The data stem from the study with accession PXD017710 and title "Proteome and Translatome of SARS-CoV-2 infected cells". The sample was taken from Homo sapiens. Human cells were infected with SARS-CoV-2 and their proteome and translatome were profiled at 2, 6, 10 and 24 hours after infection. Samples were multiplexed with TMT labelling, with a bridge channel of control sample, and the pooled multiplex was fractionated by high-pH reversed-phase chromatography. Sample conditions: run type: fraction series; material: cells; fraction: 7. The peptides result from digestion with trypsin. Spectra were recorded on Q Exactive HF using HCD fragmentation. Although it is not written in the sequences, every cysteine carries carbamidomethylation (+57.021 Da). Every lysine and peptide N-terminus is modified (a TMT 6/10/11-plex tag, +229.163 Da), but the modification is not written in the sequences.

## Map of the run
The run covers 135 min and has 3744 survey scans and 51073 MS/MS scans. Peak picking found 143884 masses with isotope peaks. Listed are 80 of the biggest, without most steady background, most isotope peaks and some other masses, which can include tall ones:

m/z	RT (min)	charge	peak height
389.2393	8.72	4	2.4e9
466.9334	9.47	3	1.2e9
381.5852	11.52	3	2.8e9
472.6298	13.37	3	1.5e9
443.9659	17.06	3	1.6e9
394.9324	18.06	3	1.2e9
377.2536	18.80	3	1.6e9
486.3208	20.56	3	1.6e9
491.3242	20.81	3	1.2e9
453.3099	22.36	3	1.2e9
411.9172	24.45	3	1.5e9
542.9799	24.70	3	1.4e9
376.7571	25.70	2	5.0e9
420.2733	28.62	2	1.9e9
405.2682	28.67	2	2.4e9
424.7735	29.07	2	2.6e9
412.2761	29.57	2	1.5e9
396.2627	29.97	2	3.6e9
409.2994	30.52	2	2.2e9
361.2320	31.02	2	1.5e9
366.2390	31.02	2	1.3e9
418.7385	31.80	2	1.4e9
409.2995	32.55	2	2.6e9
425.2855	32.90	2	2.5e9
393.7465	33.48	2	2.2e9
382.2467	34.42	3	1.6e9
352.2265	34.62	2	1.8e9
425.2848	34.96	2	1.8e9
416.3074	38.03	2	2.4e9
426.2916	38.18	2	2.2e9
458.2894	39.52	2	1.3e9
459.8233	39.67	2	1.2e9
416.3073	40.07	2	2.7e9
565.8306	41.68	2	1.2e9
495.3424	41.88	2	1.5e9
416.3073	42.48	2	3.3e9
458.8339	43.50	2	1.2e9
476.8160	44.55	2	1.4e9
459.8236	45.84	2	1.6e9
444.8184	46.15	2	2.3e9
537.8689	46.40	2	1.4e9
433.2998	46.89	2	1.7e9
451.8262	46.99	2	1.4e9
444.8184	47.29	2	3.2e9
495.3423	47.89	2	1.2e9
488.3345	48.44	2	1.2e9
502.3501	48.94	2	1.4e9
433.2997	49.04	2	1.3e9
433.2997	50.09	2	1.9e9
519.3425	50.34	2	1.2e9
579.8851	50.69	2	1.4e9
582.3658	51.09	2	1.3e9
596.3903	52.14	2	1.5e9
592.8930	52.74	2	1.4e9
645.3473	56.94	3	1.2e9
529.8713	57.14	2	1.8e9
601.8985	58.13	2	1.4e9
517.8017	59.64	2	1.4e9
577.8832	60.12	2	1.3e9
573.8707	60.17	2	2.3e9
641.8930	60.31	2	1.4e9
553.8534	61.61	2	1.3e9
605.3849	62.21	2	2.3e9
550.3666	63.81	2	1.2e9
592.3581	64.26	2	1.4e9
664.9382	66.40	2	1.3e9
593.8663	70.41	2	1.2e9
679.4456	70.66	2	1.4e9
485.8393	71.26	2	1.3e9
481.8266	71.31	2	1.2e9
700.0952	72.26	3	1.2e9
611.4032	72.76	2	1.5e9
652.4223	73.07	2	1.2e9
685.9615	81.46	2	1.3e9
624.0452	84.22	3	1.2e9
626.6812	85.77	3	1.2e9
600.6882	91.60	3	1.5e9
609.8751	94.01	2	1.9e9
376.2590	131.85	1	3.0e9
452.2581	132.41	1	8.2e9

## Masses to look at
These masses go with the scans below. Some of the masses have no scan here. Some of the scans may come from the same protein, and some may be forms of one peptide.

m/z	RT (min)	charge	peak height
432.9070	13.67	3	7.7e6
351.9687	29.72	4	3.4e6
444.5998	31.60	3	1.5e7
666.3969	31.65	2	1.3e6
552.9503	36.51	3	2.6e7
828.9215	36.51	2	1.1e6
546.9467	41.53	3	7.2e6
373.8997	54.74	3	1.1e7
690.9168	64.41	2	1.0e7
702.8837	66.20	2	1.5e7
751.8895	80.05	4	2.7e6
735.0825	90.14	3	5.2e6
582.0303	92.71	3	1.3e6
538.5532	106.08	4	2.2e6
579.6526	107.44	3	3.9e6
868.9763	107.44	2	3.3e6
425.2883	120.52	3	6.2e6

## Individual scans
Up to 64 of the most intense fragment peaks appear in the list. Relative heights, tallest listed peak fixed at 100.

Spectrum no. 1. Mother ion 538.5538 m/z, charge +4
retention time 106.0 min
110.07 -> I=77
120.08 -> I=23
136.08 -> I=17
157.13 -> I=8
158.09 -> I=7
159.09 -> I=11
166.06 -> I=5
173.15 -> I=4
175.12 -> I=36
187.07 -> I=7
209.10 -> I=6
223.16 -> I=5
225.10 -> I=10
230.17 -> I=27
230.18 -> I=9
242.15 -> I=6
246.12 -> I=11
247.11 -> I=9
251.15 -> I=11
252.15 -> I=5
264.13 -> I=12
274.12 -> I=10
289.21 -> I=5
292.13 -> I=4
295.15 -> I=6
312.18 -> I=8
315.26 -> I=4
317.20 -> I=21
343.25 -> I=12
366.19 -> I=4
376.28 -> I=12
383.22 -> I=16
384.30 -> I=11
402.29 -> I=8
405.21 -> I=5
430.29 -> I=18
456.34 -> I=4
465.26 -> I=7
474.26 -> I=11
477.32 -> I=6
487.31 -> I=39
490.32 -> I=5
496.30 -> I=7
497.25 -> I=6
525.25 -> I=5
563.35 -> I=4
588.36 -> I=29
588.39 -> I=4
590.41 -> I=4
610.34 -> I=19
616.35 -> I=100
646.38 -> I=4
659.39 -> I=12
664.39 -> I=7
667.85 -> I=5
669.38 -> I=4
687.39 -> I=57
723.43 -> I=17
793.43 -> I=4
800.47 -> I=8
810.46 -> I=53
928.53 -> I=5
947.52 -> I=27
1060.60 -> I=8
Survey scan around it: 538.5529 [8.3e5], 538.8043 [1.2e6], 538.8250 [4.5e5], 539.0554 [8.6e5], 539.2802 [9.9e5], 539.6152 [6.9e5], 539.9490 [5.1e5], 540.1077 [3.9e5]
Peaks accounted for: 175.12 y1 +R; 312.18 y2 +H; 383.22 y3 +A; 496.30 y4 +I; 610.34 y5 +N; 723.43 y6 +I; 810.46 y7 +S; 947.52 y8 +H; 474.26 y8 2+; 1060.60 y9 +L; 317.20 b1 +S; 430.29 b2 +I; 487.31 b3 +G; 616.35 b4 +E; 687.39 b5 +A; 800.47 b6 +I; 928.53 b7 +Q; 158.09 y1-NH3; 295.15 y2-NH3; 366.19 y3-NH3; 793.43 y7-NH3; 465.26 y8-H2O 2+; 667.85 y11-NH3 2+; 669.38 b5-H2O; 289.21 a1; 402.29 a2; 588.36 a4; 659.39 a5; 187.07 internal GE; 209.10 internal AH; 223.16 internal LH-CO; 225.10 internal HS; 242.15 internal IQ; 251.15 internal LH; 264.13 internal QY-CO; 292.13 internal QY; 405.21 internal IQY; 110.07 Imm-H; 136.08 Imm-Y; 230.17 tag ion
Peptide: SIGEAIQYLHSINIAHR
ID confidence: 0.99

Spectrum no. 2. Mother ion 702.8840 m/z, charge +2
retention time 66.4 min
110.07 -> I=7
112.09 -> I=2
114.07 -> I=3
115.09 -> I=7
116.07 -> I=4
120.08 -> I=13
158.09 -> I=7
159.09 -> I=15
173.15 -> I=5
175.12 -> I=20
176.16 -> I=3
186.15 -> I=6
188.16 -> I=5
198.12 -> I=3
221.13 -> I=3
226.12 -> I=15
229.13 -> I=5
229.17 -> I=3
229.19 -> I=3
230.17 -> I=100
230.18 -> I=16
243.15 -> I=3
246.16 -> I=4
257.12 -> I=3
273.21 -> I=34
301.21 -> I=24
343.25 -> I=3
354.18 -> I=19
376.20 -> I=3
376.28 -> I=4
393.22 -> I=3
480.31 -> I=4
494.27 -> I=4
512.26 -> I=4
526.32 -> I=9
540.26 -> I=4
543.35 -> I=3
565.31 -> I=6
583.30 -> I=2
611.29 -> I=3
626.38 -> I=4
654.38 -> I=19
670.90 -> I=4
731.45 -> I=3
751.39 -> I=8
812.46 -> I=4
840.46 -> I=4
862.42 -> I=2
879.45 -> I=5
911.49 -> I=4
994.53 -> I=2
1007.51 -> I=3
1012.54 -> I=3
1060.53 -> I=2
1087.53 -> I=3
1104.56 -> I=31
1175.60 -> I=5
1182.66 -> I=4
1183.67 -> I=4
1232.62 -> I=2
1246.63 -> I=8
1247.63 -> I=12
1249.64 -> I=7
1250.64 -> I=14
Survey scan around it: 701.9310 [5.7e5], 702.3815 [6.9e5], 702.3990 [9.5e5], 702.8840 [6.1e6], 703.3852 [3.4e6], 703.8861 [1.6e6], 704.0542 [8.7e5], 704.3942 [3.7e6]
Peaks accounted for: 175.12 y1 +R; 246.16 y2 +A; 393.22 y3 +F; 494.27 y4 +T; 565.31 y5 +A; 751.39 y6 +W; 376.20 y6 2+; 879.45 y7 +Q; 1007.51 y8 +Q; 1104.56 y9 +P; 301.21 b1 +A; 526.32 b3 +PQ; 654.38 b4 +Q; 840.46 b5 +W; 911.49 b6 +A; 1012.54 b7 +T; 158.09 y1-NH3; 229.13 y2-NH3; 862.42 y7-NH3; 1087.53 y9-NH3; 994.53 b7-H2O; 273.21 a1; 626.38 a4; 812.46 a5; 198.12 internal PQ-CO; 226.12 internal PQ; 257.12 internal QQ; 354.18 internal PQQ; 540.26 internal PQQW; 611.29 internal PQQWA; 112.09 Imm-R-NH3; 120.08 Imm-F; 159.09 Imm-W; 230.17 tag ion
Peptide: APQQWATFAR
ID confidence: 0.99

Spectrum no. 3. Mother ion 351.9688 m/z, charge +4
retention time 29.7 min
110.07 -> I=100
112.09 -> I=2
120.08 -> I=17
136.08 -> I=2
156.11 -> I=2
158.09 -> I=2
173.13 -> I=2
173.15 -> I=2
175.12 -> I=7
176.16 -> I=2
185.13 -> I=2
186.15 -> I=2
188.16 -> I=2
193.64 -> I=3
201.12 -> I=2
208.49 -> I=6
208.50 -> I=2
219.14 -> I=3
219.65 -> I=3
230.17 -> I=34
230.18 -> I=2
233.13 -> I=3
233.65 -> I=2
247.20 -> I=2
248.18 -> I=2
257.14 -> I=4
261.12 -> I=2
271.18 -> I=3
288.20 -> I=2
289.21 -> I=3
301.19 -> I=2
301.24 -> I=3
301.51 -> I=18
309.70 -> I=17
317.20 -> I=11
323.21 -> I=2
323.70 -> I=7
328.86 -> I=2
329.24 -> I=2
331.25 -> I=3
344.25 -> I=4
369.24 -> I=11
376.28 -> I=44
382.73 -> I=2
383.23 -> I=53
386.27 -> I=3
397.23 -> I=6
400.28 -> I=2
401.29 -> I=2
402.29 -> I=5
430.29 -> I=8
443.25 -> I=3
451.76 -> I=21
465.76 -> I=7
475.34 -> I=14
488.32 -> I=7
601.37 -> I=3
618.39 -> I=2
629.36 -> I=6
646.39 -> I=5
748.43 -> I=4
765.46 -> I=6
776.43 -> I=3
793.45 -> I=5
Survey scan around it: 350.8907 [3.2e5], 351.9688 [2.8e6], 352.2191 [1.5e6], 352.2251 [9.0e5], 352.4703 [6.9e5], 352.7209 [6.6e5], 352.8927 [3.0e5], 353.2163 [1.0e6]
Peaks accounted for: 376.28 y1 +K; 475.34 y2 +V; 386.27 b1 +R; 193.64 b1 2+; 646.39 b3 +PY; 323.70 b3 2+; 793.45 b4 +F; 397.23 b4 2+; 465.76 b5 2+ +H; 233.65 b2-NH3 2+; 629.36 b3-NH3; 776.43 b4-NH3; 618.39 a3; 765.46 a4; 233.13 internal PY-CO; 261.12 internal PY; 110.07 Imm-H; 112.09 Imm-R-NH3; 120.08 Imm-F; 136.08 Imm-Y; 230.17 tag ion
Peptide: RPYFHVK
ID confidence: 0.98

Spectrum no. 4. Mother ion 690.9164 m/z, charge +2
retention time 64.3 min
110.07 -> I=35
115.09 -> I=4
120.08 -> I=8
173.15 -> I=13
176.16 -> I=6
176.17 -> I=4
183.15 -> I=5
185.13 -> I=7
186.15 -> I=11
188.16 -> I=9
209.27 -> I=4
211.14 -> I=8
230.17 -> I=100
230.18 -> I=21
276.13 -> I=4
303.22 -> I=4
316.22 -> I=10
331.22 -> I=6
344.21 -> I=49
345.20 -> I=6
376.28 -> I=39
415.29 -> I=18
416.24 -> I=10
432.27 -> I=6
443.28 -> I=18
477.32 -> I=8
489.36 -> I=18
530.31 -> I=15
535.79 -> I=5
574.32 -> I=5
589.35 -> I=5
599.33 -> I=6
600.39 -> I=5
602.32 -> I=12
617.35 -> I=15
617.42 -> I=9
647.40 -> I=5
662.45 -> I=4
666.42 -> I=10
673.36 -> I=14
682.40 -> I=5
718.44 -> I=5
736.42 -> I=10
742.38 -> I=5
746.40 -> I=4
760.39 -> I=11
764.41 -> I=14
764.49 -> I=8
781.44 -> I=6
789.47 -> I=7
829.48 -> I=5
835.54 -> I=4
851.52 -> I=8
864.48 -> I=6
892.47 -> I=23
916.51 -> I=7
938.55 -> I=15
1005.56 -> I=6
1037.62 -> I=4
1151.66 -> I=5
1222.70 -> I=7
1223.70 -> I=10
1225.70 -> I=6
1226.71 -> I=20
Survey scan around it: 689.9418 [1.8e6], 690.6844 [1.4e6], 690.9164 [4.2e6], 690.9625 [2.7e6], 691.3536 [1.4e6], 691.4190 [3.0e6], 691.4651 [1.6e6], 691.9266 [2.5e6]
Peaks accounted for: 376.28 y1 +K; 489.36 y2 +L; 617.42 y3 +Q; 764.49 y4 +F; 851.52 y5 +S; 938.55 y6 +S; 1037.62 y7 +V; 344.21 b1 +N; 443.28 b2 +V; 530.31 b3 +S; 617.35 b4 +S; 764.41 b5 +F; 892.47 b6 +Q; 1005.56 b7 +L; 600.39 y3-NH3; 599.33 b4-H2O; 746.40 b5-H2O; 316.22 a1; 415.29 a2; 589.35 a4; 736.42 a5; 864.48 a6; 682.40 parent-NH3 2+; 276.13 internal FQ; 120.08 Imm-F; 230.17 tag ion
Peptide: NVSSFQLK
ID confidence: 0.99

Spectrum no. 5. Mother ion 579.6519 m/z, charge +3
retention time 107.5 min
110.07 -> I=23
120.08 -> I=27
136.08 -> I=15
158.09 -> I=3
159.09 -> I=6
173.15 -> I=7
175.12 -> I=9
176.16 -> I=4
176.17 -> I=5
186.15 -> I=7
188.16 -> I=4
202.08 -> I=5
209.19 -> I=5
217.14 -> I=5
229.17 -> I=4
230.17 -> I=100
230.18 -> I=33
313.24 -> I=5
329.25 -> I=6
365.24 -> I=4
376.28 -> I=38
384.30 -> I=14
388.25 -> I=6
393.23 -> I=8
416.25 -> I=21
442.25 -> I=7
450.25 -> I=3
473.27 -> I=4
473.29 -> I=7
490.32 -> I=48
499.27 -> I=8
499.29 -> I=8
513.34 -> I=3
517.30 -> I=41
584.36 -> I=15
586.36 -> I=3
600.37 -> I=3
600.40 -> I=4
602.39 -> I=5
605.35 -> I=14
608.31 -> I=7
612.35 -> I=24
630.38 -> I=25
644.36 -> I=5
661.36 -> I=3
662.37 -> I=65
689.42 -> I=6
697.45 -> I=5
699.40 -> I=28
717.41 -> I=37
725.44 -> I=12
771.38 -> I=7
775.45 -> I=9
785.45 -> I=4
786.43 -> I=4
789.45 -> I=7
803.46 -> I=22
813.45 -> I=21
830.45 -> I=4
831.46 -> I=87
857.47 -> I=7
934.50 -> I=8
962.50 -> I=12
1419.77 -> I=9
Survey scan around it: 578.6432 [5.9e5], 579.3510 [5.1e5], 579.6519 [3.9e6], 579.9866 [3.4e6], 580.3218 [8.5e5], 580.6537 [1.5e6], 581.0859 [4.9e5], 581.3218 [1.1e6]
Peaks accounted for: 376.28 y1 +K; 490.32 y2 +N; 605.35 y3 +D; 662.37 y4 +G; 775.45 y5 +L; 416.25 b1 +W; 517.30 b2 +T; 630.38 b3 +L; 717.41 b4 +S; 831.46 b5 +N; 962.50 b6 +M; 473.29 y2-NH3; 644.36 y4-H2O; 499.29 b2-H2O; 699.40 b4-H2O; 813.45 b5-H2O; 388.25 a1; 602.39 a3; 689.42 a4; 803.46 a5; 934.50 a6; 202.08 internal SN; 159.09 Imm-W; 230.17 tag ion
Peptide: WTLSNMLGDNK
ID confidence: 0.99

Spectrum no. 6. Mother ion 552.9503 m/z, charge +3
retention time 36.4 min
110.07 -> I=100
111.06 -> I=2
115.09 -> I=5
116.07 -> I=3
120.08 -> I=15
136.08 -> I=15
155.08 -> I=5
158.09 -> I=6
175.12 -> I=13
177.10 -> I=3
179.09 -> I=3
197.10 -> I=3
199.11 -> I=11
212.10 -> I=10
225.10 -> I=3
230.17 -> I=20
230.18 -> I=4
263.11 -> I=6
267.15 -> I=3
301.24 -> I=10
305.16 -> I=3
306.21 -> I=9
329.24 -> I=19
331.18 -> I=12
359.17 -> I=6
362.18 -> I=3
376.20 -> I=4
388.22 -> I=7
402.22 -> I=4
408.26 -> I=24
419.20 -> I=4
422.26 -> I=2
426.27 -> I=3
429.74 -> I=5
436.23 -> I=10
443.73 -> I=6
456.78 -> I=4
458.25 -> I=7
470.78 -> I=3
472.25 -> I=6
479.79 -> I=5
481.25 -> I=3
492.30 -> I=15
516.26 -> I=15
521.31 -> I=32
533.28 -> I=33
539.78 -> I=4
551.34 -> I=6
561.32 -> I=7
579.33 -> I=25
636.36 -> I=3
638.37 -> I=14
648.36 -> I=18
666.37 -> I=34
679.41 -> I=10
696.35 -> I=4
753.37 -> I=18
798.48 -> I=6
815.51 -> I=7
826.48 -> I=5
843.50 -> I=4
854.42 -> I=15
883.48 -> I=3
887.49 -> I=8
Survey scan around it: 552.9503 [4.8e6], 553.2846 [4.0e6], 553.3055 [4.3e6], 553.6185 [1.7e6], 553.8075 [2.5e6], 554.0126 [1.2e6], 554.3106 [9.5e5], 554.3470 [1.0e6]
Peaks accounted for: 175.12 y1 +R; 436.23 y4 +GGF; 533.28 y5 +P; 267.15 y5 2+; 696.35 y6 +Y; 753.37 y7 +G; 854.42 y8 +T; 329.24 b1 +V; 492.30 b2 +Y; 579.33 b3 +S; 666.37 b4 +S; 402.22 b5 2+ +H; 481.25 b7 2+ +TG; 158.09 y1-NH3; 305.16 y2-NH3; 362.18 y3-NH3; 419.20 y4-NH3; 516.26 y5-NH3; 561.32 b3-H2O; 648.36 b4-H2O; 443.73 b6-H2O 2+; 472.25 b7-H2O 2+; 301.24 a1; 551.34 a3; 638.37 a4; 155.08 internal PG; 197.10 internal SH-CO; 212.10 internal PGG; 225.10 internal SH; 359.17 internal PGGF; 110.07 Imm-H; 120.08 Imm-F; 136.08 Imm-Y; 230.17 tag ion
Peptide: VYSSHTGYPGGFR
ID confidence: 0.99

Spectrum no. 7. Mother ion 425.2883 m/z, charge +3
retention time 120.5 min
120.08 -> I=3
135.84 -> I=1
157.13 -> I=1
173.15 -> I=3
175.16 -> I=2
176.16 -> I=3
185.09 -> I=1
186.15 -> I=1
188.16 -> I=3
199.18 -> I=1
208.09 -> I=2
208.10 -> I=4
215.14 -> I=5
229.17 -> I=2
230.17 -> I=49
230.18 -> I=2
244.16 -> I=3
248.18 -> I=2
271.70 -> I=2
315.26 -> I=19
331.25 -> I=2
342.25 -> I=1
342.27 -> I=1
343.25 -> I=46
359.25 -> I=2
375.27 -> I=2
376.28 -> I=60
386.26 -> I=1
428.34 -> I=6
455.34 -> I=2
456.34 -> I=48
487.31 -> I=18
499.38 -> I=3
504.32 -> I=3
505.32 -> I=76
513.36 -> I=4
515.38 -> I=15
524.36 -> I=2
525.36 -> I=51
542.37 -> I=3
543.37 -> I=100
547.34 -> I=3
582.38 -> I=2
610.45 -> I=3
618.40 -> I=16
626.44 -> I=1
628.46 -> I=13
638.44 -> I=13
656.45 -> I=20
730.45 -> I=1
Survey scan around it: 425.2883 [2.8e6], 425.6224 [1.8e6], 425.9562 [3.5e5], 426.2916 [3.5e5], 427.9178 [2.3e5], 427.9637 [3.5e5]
Peaks accounted for: 376.28 y1 +K; 505.32 y2 +E; 618.40 y3 +I; 343.25 b1 +L; 456.34 b2 +I; 543.37 b3 +S; 656.45 b4 +L; 359.25 y1-NH3; 487.31 y2-H2O; 244.16 y2-H2O 2+; 525.36 b3-H2O; 638.44 b4-H2O; 315.26 a1; 428.34 a2; 515.38 a3; 628.46 a4; 230.17 tag ion
Peptide: LISLIEK
ID confidence: 0.60
Not ruled out: LLSLLEK - 0.35

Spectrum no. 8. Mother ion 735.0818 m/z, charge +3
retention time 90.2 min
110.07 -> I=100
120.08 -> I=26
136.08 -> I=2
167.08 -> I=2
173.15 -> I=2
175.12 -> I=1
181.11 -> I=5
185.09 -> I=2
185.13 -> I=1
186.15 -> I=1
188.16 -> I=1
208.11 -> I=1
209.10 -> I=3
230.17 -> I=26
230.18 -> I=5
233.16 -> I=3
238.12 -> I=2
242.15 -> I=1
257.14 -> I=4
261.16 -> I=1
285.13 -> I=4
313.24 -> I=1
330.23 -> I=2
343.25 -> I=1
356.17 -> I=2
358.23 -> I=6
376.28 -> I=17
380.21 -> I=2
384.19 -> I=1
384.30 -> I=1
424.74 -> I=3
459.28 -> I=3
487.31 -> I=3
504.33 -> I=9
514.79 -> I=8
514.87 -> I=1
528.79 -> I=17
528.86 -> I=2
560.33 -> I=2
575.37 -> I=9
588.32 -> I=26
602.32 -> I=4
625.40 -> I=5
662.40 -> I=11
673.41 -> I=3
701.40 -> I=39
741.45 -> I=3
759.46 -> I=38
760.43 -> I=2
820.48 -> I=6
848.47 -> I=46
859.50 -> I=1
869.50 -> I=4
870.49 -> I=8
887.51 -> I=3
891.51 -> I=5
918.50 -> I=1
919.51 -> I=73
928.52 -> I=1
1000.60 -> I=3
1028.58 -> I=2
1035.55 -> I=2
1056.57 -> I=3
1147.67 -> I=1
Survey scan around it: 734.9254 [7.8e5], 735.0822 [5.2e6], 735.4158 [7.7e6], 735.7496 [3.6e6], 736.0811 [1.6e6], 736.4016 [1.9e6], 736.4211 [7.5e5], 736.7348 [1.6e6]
Peaks accounted for: 376.28 y1 +K; 504.33 y2 +Q; 575.37 y3 +A; 662.40 y4 +S; 759.46 y5 +P; 887.51 y6 +Q; 1000.60 y7 +I; 1147.67 y8 +F; 358.23 b1 +Q; 459.28 b2 +T; 588.32 b3 +E; 701.40 b4 +L; 848.47 b5 +F; 919.51 b6 +A; 1056.57 b7 +H; 528.79 b7 2+; 602.32 b8 2+ +F; 487.31 y2-NH3; 741.45 y5-H2O; 869.50 y6-H2O; 870.49 y6-NH3; 330.23 a1; 560.33 a3; 673.41 a4; 820.48 a5; 891.51 a6; 1028.58 a7; 167.08 internal PS-H2O; 181.11 internal AH-CO; 185.09 internal PS; 209.10 internal AH; 233.16 internal LF-CO; 242.15 internal IQ; 257.14 internal HF-CO; 261.16 internal LF; 285.13 internal HF; 356.17 internal FAH; 384.19 internal QPSA; 110.07 Imm-H; 120.08 Imm-F; 230.17 tag ion
Peptide: QTELFAHFIQPSAQK
ID confidence: 0.99

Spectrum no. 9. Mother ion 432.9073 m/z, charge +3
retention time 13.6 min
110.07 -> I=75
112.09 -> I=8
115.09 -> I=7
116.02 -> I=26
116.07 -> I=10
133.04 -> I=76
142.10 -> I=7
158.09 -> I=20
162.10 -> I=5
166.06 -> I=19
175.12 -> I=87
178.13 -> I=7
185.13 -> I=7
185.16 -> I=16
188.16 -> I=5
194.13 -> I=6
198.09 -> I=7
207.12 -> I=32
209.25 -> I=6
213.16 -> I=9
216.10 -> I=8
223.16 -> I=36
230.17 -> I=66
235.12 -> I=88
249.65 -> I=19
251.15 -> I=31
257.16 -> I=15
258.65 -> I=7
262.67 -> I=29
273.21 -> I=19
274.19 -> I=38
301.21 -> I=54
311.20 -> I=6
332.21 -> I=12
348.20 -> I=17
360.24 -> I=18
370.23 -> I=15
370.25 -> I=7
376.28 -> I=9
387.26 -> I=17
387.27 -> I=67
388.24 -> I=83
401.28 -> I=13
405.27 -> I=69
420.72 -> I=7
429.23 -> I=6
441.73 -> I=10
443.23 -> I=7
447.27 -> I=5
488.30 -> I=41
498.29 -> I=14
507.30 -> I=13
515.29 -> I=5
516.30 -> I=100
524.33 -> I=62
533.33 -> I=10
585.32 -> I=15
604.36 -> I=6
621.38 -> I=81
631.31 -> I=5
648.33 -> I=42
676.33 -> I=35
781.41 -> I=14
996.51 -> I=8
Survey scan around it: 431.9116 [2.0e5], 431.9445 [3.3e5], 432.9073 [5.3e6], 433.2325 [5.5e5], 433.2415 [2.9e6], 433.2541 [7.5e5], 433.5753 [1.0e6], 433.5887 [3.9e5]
Peaks accounted for: 175.12 y1 +R; 274.19 y2 +V; 387.27 y3 +I; 524.33 y4 +H; 262.67 y4 2+; 621.38 y5 +P; 311.20 y5 2+; 781.41 y6 +C; 996.51 y8 +SQ; 301.21 b1 +A; 388.24 b2 +S; 516.30 b3 +Q; 676.33 b4 +C; 158.09 y1-NH3; 257.16 y2-NH3; 370.25 y3-NH3; 507.30 y4-NH3; 604.36 y5-NH3; 370.23 b2-H2O; 498.29 b3-H2O; 273.21 a1; 360.24 a2; 488.30 a3; 648.33 a4; 185.16 internal IV-CO; 198.09 internal SQ-H2O; 207.12 internal PH-CO; 213.16 internal IV; 216.10 internal SQ; 223.16 internal HI-CO; 235.12 internal PH; 251.15 internal HI; 348.20 internal PHI; 447.27 internal PHIV; 110.07 Imm-H; 112.09 Imm-R-NH3; 133.04 Imm-C(cam); 230.17 tag ion
Peptide: ASQCPHIVR
ID confidence: 0.99

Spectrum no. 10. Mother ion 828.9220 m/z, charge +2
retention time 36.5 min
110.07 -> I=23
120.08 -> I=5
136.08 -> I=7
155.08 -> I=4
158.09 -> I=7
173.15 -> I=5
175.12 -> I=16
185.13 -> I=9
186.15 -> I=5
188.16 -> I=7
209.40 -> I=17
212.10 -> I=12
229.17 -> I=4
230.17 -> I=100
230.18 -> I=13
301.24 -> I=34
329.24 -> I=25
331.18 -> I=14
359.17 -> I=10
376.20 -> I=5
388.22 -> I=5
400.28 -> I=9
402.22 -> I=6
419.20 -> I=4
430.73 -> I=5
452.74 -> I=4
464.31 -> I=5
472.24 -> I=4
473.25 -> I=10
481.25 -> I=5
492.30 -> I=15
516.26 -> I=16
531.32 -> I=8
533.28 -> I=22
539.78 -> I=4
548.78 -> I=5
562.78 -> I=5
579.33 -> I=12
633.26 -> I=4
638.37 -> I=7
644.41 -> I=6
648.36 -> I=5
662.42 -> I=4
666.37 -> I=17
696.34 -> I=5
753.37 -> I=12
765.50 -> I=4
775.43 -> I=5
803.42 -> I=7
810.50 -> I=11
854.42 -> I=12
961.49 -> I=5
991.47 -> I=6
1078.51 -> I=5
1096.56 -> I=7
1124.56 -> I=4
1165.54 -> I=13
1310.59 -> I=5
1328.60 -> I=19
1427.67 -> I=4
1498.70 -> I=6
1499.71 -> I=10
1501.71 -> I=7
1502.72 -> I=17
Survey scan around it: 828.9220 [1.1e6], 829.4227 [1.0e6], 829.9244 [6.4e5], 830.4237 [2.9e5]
The same neutral mass as scan 6, at another charge and at about the same time. Shared peaks include that scan's b3, b4, b7 2+, y1, y5, y6, y7 and y8.
Peaks accounted for: 175.12 y1 +R; 533.28 y5; 696.34 y6 +Y; 753.37 y7 +G; 854.42 y8 +T; 991.47 y9 +H; 1078.51 y10 +S; 1165.54 y11 +S; 1328.60 y12 +Y; 329.24 b1 +V; 492.30 b2 +Y; 579.33 b3 +S; 666.37 b4 +S; 803.42 b5 +H; 452.74 b6 2+ +T; 961.49 b7 +G; 481.25 b7 2+; 1124.56 b8 +Y; 562.78 b8 2+; 158.09 y1-NH3; 419.20 y4-NH3; 516.26 y5-NH3; 1310.59 y12-H2O; 648.36 b4-H2O; 472.24 b7-H2O 2+; 301.24 a1; 464.31 a2; 638.37 a4; 775.43 a5; 1096.56 a8; 155.08 internal PG; 212.10 internal PGG; 359.17 internal PGGF; 110.07 Imm-H; 120.08 Imm-F; 136.08 Imm-Y; 230.17 tag ion
Peptide: VYSSHTGYPGGFR
ID confidence: 0.99

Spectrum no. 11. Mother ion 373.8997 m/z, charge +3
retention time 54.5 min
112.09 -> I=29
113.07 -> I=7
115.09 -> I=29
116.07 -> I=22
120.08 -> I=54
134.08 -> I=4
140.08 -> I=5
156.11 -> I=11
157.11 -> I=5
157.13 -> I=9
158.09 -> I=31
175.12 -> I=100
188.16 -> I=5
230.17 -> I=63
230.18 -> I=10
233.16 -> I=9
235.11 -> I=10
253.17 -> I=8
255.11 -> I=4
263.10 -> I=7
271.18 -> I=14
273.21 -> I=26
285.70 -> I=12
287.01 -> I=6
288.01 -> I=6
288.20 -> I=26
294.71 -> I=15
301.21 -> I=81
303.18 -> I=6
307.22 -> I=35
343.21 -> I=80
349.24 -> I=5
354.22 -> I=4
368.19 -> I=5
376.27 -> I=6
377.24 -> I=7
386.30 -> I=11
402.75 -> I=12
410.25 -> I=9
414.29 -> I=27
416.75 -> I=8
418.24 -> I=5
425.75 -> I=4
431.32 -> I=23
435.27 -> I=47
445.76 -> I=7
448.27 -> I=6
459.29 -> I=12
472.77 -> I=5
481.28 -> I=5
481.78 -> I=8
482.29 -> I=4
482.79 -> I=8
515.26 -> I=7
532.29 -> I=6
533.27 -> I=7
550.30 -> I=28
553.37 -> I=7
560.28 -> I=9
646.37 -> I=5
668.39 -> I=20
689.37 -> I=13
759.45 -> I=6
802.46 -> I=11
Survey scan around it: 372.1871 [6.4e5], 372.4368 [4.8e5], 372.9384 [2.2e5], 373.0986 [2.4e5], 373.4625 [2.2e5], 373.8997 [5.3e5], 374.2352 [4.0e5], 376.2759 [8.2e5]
Peaks accounted for: 175.12 y1 +R; 288.20 y2 +L; 435.27 y3 +F; 550.30 y4 +D; 410.25 y6 2+ +LR; 301.21 b1 +A; 414.29 b2 +L; 285.70 b3 2+ +R; 343.21 b4 2+ +D; 416.75 b5 2+ +F; 157.11 y1-H2O; 158.09 y1-NH3; 271.18 y2-NH3; 418.24 y3-NH3; 532.29 y4-H2O; 533.27 y4-NH3; 689.37 y5-NH3; 802.46 y6-NH3; 553.37 b3-NH3; 668.39 b4-NH3; 273.21 a1; 386.30 a2; 235.11 internal DF-CO; 263.10 internal DF; 112.09 Imm-R-NH3; 120.08 Imm-F; 230.17 tag ion
Peptide: ALRDFLR
ID confidence: 0.99

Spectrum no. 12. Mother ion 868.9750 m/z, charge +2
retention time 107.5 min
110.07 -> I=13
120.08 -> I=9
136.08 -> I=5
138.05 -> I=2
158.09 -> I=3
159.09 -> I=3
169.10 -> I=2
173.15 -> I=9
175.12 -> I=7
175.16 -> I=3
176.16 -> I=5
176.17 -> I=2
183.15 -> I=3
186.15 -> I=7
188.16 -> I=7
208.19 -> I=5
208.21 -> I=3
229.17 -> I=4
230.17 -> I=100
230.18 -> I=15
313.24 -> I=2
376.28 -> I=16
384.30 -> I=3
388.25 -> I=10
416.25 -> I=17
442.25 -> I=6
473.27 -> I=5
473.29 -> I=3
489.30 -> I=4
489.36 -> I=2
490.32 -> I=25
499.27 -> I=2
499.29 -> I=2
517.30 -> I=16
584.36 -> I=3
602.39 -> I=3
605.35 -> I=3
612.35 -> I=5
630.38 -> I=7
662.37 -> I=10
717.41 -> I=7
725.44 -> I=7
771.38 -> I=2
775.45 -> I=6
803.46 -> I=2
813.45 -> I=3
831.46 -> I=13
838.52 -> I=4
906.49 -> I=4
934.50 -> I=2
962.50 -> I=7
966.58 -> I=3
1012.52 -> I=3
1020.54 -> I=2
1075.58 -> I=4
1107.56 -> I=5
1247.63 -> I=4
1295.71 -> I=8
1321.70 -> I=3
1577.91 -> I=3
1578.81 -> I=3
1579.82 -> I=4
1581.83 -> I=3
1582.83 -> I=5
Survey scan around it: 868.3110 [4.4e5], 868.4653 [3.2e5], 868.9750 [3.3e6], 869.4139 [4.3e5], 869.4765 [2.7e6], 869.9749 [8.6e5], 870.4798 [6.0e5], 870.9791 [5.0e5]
The same neutral mass as scan 5, in a different charge state and at about the same time. Shared peaks include scan 5's b4, b5, b6, y1, y2, y3, y4 and y5.
Peaks accounted for: 376.28 y1 +K; 490.32 y2 +N; 605.35 y3 +D; 662.37 y4 +G; 775.45 y5 +L; 906.49 y6 +M; 1020.54 y7 +N; 1107.56 y8 +S; 1321.70 y10 +TL; 416.25 b1 +W; 517.30 b2 +T; 630.38 b3 +L; 717.41 b4 +S; 831.46 b5 +N; 962.50 b6 +M; 1075.58 b7 +L; 1247.63 b9 +GD; 473.29 y2-NH3; 499.29 b2-H2O; 813.45 b5-H2O; 388.25 a1; 489.30 a2; 602.39 a3; 803.46 a5; 934.50 a6; 159.09 Imm-W; 230.17 tag ion
Peptide: WTLSNMLGDNK
ID confidence: 0.99

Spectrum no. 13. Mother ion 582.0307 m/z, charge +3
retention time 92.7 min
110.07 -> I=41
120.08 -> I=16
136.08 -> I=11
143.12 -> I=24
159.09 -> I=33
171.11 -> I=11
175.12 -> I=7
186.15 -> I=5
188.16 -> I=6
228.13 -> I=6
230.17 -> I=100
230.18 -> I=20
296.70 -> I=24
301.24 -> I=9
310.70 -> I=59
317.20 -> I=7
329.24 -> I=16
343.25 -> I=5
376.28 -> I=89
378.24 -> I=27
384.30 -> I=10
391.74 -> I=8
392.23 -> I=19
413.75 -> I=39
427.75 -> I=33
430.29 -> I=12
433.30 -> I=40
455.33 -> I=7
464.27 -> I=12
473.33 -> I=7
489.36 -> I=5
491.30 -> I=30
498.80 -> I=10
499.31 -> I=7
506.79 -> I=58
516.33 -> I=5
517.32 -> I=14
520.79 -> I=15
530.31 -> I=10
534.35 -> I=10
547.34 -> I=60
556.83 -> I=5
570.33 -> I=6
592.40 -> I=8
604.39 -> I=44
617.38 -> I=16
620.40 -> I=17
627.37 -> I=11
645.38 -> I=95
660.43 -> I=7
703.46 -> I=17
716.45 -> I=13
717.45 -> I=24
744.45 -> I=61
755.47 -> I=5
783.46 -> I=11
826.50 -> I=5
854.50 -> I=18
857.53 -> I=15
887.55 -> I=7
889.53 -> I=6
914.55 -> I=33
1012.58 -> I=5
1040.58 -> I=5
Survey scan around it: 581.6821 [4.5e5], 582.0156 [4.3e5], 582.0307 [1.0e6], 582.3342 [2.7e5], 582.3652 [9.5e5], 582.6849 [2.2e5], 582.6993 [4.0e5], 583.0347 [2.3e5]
Peaks accounted for: 376.28 y1 +K; 433.30 y2 +G; 547.34 y3 +N; 660.43 y4 +I; 717.45 y5 +G; 887.55 y7 +GL; 329.24 b1 +V; 430.29 b2 +T; 517.32 b3 +S; 645.38 b4 +Q; 744.45 b5 +V; 857.53 b6 +L; 914.55 b7 +G; 530.31 y3-NH3; 499.31 b3-H2O; 627.37 b4-H2O; 301.24 a1; 617.38 a4; 716.45 a5; 228.13 internal GLG; 230.17 tag ion
Peptide: VTSQVLGLGINGK
ID confidence: 0.99

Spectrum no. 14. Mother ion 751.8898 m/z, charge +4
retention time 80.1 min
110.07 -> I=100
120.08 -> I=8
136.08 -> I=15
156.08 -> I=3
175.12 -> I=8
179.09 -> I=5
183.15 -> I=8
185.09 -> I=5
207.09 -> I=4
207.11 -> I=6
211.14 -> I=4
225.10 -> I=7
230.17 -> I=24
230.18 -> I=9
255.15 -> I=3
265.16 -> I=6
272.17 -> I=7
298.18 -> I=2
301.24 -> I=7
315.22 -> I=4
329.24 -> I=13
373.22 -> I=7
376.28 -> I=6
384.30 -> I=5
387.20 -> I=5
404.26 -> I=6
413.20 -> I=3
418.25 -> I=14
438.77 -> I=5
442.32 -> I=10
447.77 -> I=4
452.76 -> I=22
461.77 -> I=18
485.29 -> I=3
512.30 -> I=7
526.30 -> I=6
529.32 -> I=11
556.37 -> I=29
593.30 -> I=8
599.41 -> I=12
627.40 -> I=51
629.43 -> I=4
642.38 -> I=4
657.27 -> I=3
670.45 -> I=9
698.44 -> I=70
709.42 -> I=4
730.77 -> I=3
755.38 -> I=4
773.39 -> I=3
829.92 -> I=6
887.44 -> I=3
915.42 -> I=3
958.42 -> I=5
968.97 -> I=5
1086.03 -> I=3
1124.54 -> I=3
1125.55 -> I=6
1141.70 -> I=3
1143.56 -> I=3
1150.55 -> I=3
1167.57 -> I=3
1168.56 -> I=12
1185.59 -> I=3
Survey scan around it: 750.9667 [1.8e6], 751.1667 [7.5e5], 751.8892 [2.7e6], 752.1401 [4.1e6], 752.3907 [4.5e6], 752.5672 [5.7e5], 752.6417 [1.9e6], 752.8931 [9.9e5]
Peaks accounted for: 175.12 y1 +R; 272.17 y2 +P; 373.22 y3 +T; 529.32 y4 +R; 265.16 y4 2+; 773.39 y6 +ED; 387.20 y6 2+; 1185.59 y10; 593.30 y10 2+; 829.92 y15 2+; 329.24 b1 +V; 442.32 b2 +I; 556.37 b3 +N; 627.40 b4 +A; 698.44 b5 +A; 418.25 b6 2+ +H; 461.77 b7 2+ +S; 255.15 y2-NH3; 512.30 y4-NH3; 755.38 y6-H2O; 958.42 y8-NH3; 1167.57 y10-H2O; 1168.56 y10-NH3; 452.76 b7-H2O 2+; 526.30 b8-H2O 2+; 301.24 a1; 599.41 a4; 670.45 a5; 183.15 internal LP-CO; 207.09 internal HS-H2O; 211.14 internal LP; 225.10 internal HS; 298.18 internal PIS; 413.20 internal PISD; 657.27 internal PISDED; 110.07 Imm-H; 120.08 Imm-F; 136.08 Imm-Y; 230.17 tag ion
Peptide: VINAAHSFYNGTTTLPISDEDRTPR
ID confidence: 0.99

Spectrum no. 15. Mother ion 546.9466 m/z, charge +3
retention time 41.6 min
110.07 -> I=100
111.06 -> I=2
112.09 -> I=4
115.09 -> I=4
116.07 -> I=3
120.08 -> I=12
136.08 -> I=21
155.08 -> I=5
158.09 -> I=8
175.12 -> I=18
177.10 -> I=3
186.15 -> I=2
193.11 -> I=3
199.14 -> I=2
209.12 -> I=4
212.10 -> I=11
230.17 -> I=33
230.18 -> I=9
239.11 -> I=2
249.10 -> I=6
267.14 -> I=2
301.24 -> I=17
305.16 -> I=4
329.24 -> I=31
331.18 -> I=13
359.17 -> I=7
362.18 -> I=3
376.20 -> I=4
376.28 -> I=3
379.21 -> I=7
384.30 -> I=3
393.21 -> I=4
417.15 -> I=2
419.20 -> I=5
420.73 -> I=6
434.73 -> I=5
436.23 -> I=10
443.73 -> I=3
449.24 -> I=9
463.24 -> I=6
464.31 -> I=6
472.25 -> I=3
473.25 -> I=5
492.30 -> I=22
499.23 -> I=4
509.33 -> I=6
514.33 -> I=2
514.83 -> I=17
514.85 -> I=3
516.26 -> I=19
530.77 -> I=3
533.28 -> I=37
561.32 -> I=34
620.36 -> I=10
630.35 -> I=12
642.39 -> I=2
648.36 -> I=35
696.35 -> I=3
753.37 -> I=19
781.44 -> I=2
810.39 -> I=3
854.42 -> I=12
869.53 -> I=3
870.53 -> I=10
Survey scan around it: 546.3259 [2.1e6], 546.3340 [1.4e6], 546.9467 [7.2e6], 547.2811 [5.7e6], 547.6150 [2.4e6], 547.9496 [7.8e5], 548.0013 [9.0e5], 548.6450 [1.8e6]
Relative to scan 6, the neutral mass is about 18.01 Da lighter. The peaks in common include scan 6's b2, y1, y4, y5, y5 2+, y6, y7 and y8. Moved by the same mass, divided by the ion's charge: that scan's b3 to 561.32, b4 to 648.36, b5 2+ to 393.21, b7 2+ to 472.25.
Peaks accounted for: 175.12 y1 +R; 436.23 y4 +GGF; 533.28 y5 +P; 267.14 y5 2+; 696.35 y6 +Y; 753.37 y7 +G; 854.42 y8 +T; 329.24 b1 +V; 492.30 b2 +Y; 561.32 b3 +S(-18.01); 648.36 b4 +S; 393.21 b5 2+ +H; 443.73 b6 2+ +T; 472.25 b7 2+ +G; 158.09 y1-NH3; 305.16 y2-NH3; 362.18 y3-NH3; 419.20 y4-NH3; 516.26 y5-NH3; 630.35 b4-H2O; 434.73 b6-H2O 2+; 463.24 b7-H2O 2+; 301.24 a1; 464.31 a2; 620.36 a4; 155.08 internal PG; 212.10 internal PGG; 239.11 internal HT; 359.17 internal PGGF; 110.07 Imm-H; 112.09 Imm-R-NH3; 120.08 Imm-F; 136.08 Imm-Y; 230.17 tag ion
Peptide: VYS(-18.01)SHTGYPGGFR
ID confidence: 0.80
Not ruled out: VYSS(-18.01)HTGYPGGFR - 0.10

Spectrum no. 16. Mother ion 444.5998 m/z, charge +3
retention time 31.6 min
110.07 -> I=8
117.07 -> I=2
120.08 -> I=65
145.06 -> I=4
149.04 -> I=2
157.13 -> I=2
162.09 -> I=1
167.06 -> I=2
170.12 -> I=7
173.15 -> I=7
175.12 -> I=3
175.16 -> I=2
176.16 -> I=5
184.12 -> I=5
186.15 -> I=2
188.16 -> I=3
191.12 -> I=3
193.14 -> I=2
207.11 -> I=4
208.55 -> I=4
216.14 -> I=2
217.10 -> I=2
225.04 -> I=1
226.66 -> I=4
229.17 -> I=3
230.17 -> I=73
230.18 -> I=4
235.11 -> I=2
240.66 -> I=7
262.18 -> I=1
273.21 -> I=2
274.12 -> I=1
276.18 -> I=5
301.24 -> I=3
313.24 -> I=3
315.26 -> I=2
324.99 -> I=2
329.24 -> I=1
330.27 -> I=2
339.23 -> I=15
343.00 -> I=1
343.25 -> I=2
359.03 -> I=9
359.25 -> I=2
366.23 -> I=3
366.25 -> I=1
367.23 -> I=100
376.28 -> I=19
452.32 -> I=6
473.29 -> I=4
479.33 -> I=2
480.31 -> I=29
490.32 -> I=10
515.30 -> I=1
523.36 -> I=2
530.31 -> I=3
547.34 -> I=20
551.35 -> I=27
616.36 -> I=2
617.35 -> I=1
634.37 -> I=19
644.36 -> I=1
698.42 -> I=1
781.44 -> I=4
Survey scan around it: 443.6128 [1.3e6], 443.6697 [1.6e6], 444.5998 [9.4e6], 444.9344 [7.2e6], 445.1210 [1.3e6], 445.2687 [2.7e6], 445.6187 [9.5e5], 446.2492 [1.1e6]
Peaks accounted for: 376.28 y1 +K; 490.32 y2 +N; 547.34 y3 +G; 634.37 y4 +S; 781.44 y5 +F; 367.23 b1 +H; 184.12 b1 2+; 480.31 b2 +I; 240.66 b2 2+; 551.35 b3 +A; 276.18 b3 2+; 698.42 b4 +F; 359.25 y1-NH3; 473.29 y2-NH3; 530.31 y3-NH3; 616.36 y4-H2O; 617.35 y4-NH3; 339.23 a1; 452.32 a2; 523.36 a3; 117.07 internal SG-CO; 145.06 internal SG; 207.11 internal FS-CO; 217.10 internal FS-H2O; 235.11 internal FS; 110.07 Imm-H; 120.08 Imm-F; 230.17 tag ion
Peptide: HIAFSGNK
ID confidence: 0.99

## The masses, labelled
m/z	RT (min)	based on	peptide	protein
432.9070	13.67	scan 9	ASQCPHIVR	MAPKAPK2
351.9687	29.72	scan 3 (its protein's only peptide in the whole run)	RPYFHVK	PRPF39 (rests on one peptide)
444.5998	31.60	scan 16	HIAFSGNK	MRPL13
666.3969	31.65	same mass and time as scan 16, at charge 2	HIAFSGNK	MRPL13
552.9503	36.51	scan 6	VYSSHTGYPGGFR	MRPL13
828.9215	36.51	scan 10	VYSSHTGYPGGFR	MRPL13
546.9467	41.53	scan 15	VYS(-18.01)SHTGYPGGFR (site uncertain)	MRPL13
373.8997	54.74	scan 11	ALRDFLR	CBR1 (or a close relative)
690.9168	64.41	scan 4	NVSSFQLK	SMARCA1
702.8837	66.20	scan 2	APQQWATFAR	MRPL13
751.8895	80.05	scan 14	VINAAHSFYNGTTTLPISDEDRTPR	GMPS
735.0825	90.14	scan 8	QTELFAHFIQPSAQK	SMARCA1
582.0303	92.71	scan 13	VTSQVLGLGINGK	MAPKAPK2
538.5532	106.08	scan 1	SIGEAIQYLHSINIAHR	MAPKAPK2
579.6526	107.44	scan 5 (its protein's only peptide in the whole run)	WTLSNMLGDNK	CHMP7 (rests on one peptide)
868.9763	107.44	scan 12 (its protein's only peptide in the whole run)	WTLSNMLGDNK	CHMP7 (rests on one peptide)
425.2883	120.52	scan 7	LISLIEK (I or L uncertain)	SMARCA1 (or a close relative)

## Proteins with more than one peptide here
- Scans 1, 9 and 13: 3 peptides of MAP kinase-activated protein kinase 2 (MAPKAPK2, P49137). These scans cover residues 65-77, 111-119 and 169-185 of its 400 residues.
- Scans 2, 6, 10, 15 and 16: 3 peptides of Large ribosomal subunit protein uL13m (MRPL13, Q9BYD1). These scans cover residues 7-16, 64-71 and 76-88 of its 178 residues.
- Scans 4, 7 and 8: 3 peptides of SWI/SNF-related matrix-associated actin-dependent regulator of chromatin subfamily A member 1 (SMARCA1, P28370). These scans cover residues 60-67, 101-115 and 1007-1013 of its 1042 residues. 1 of the peptides could also come from a close relative.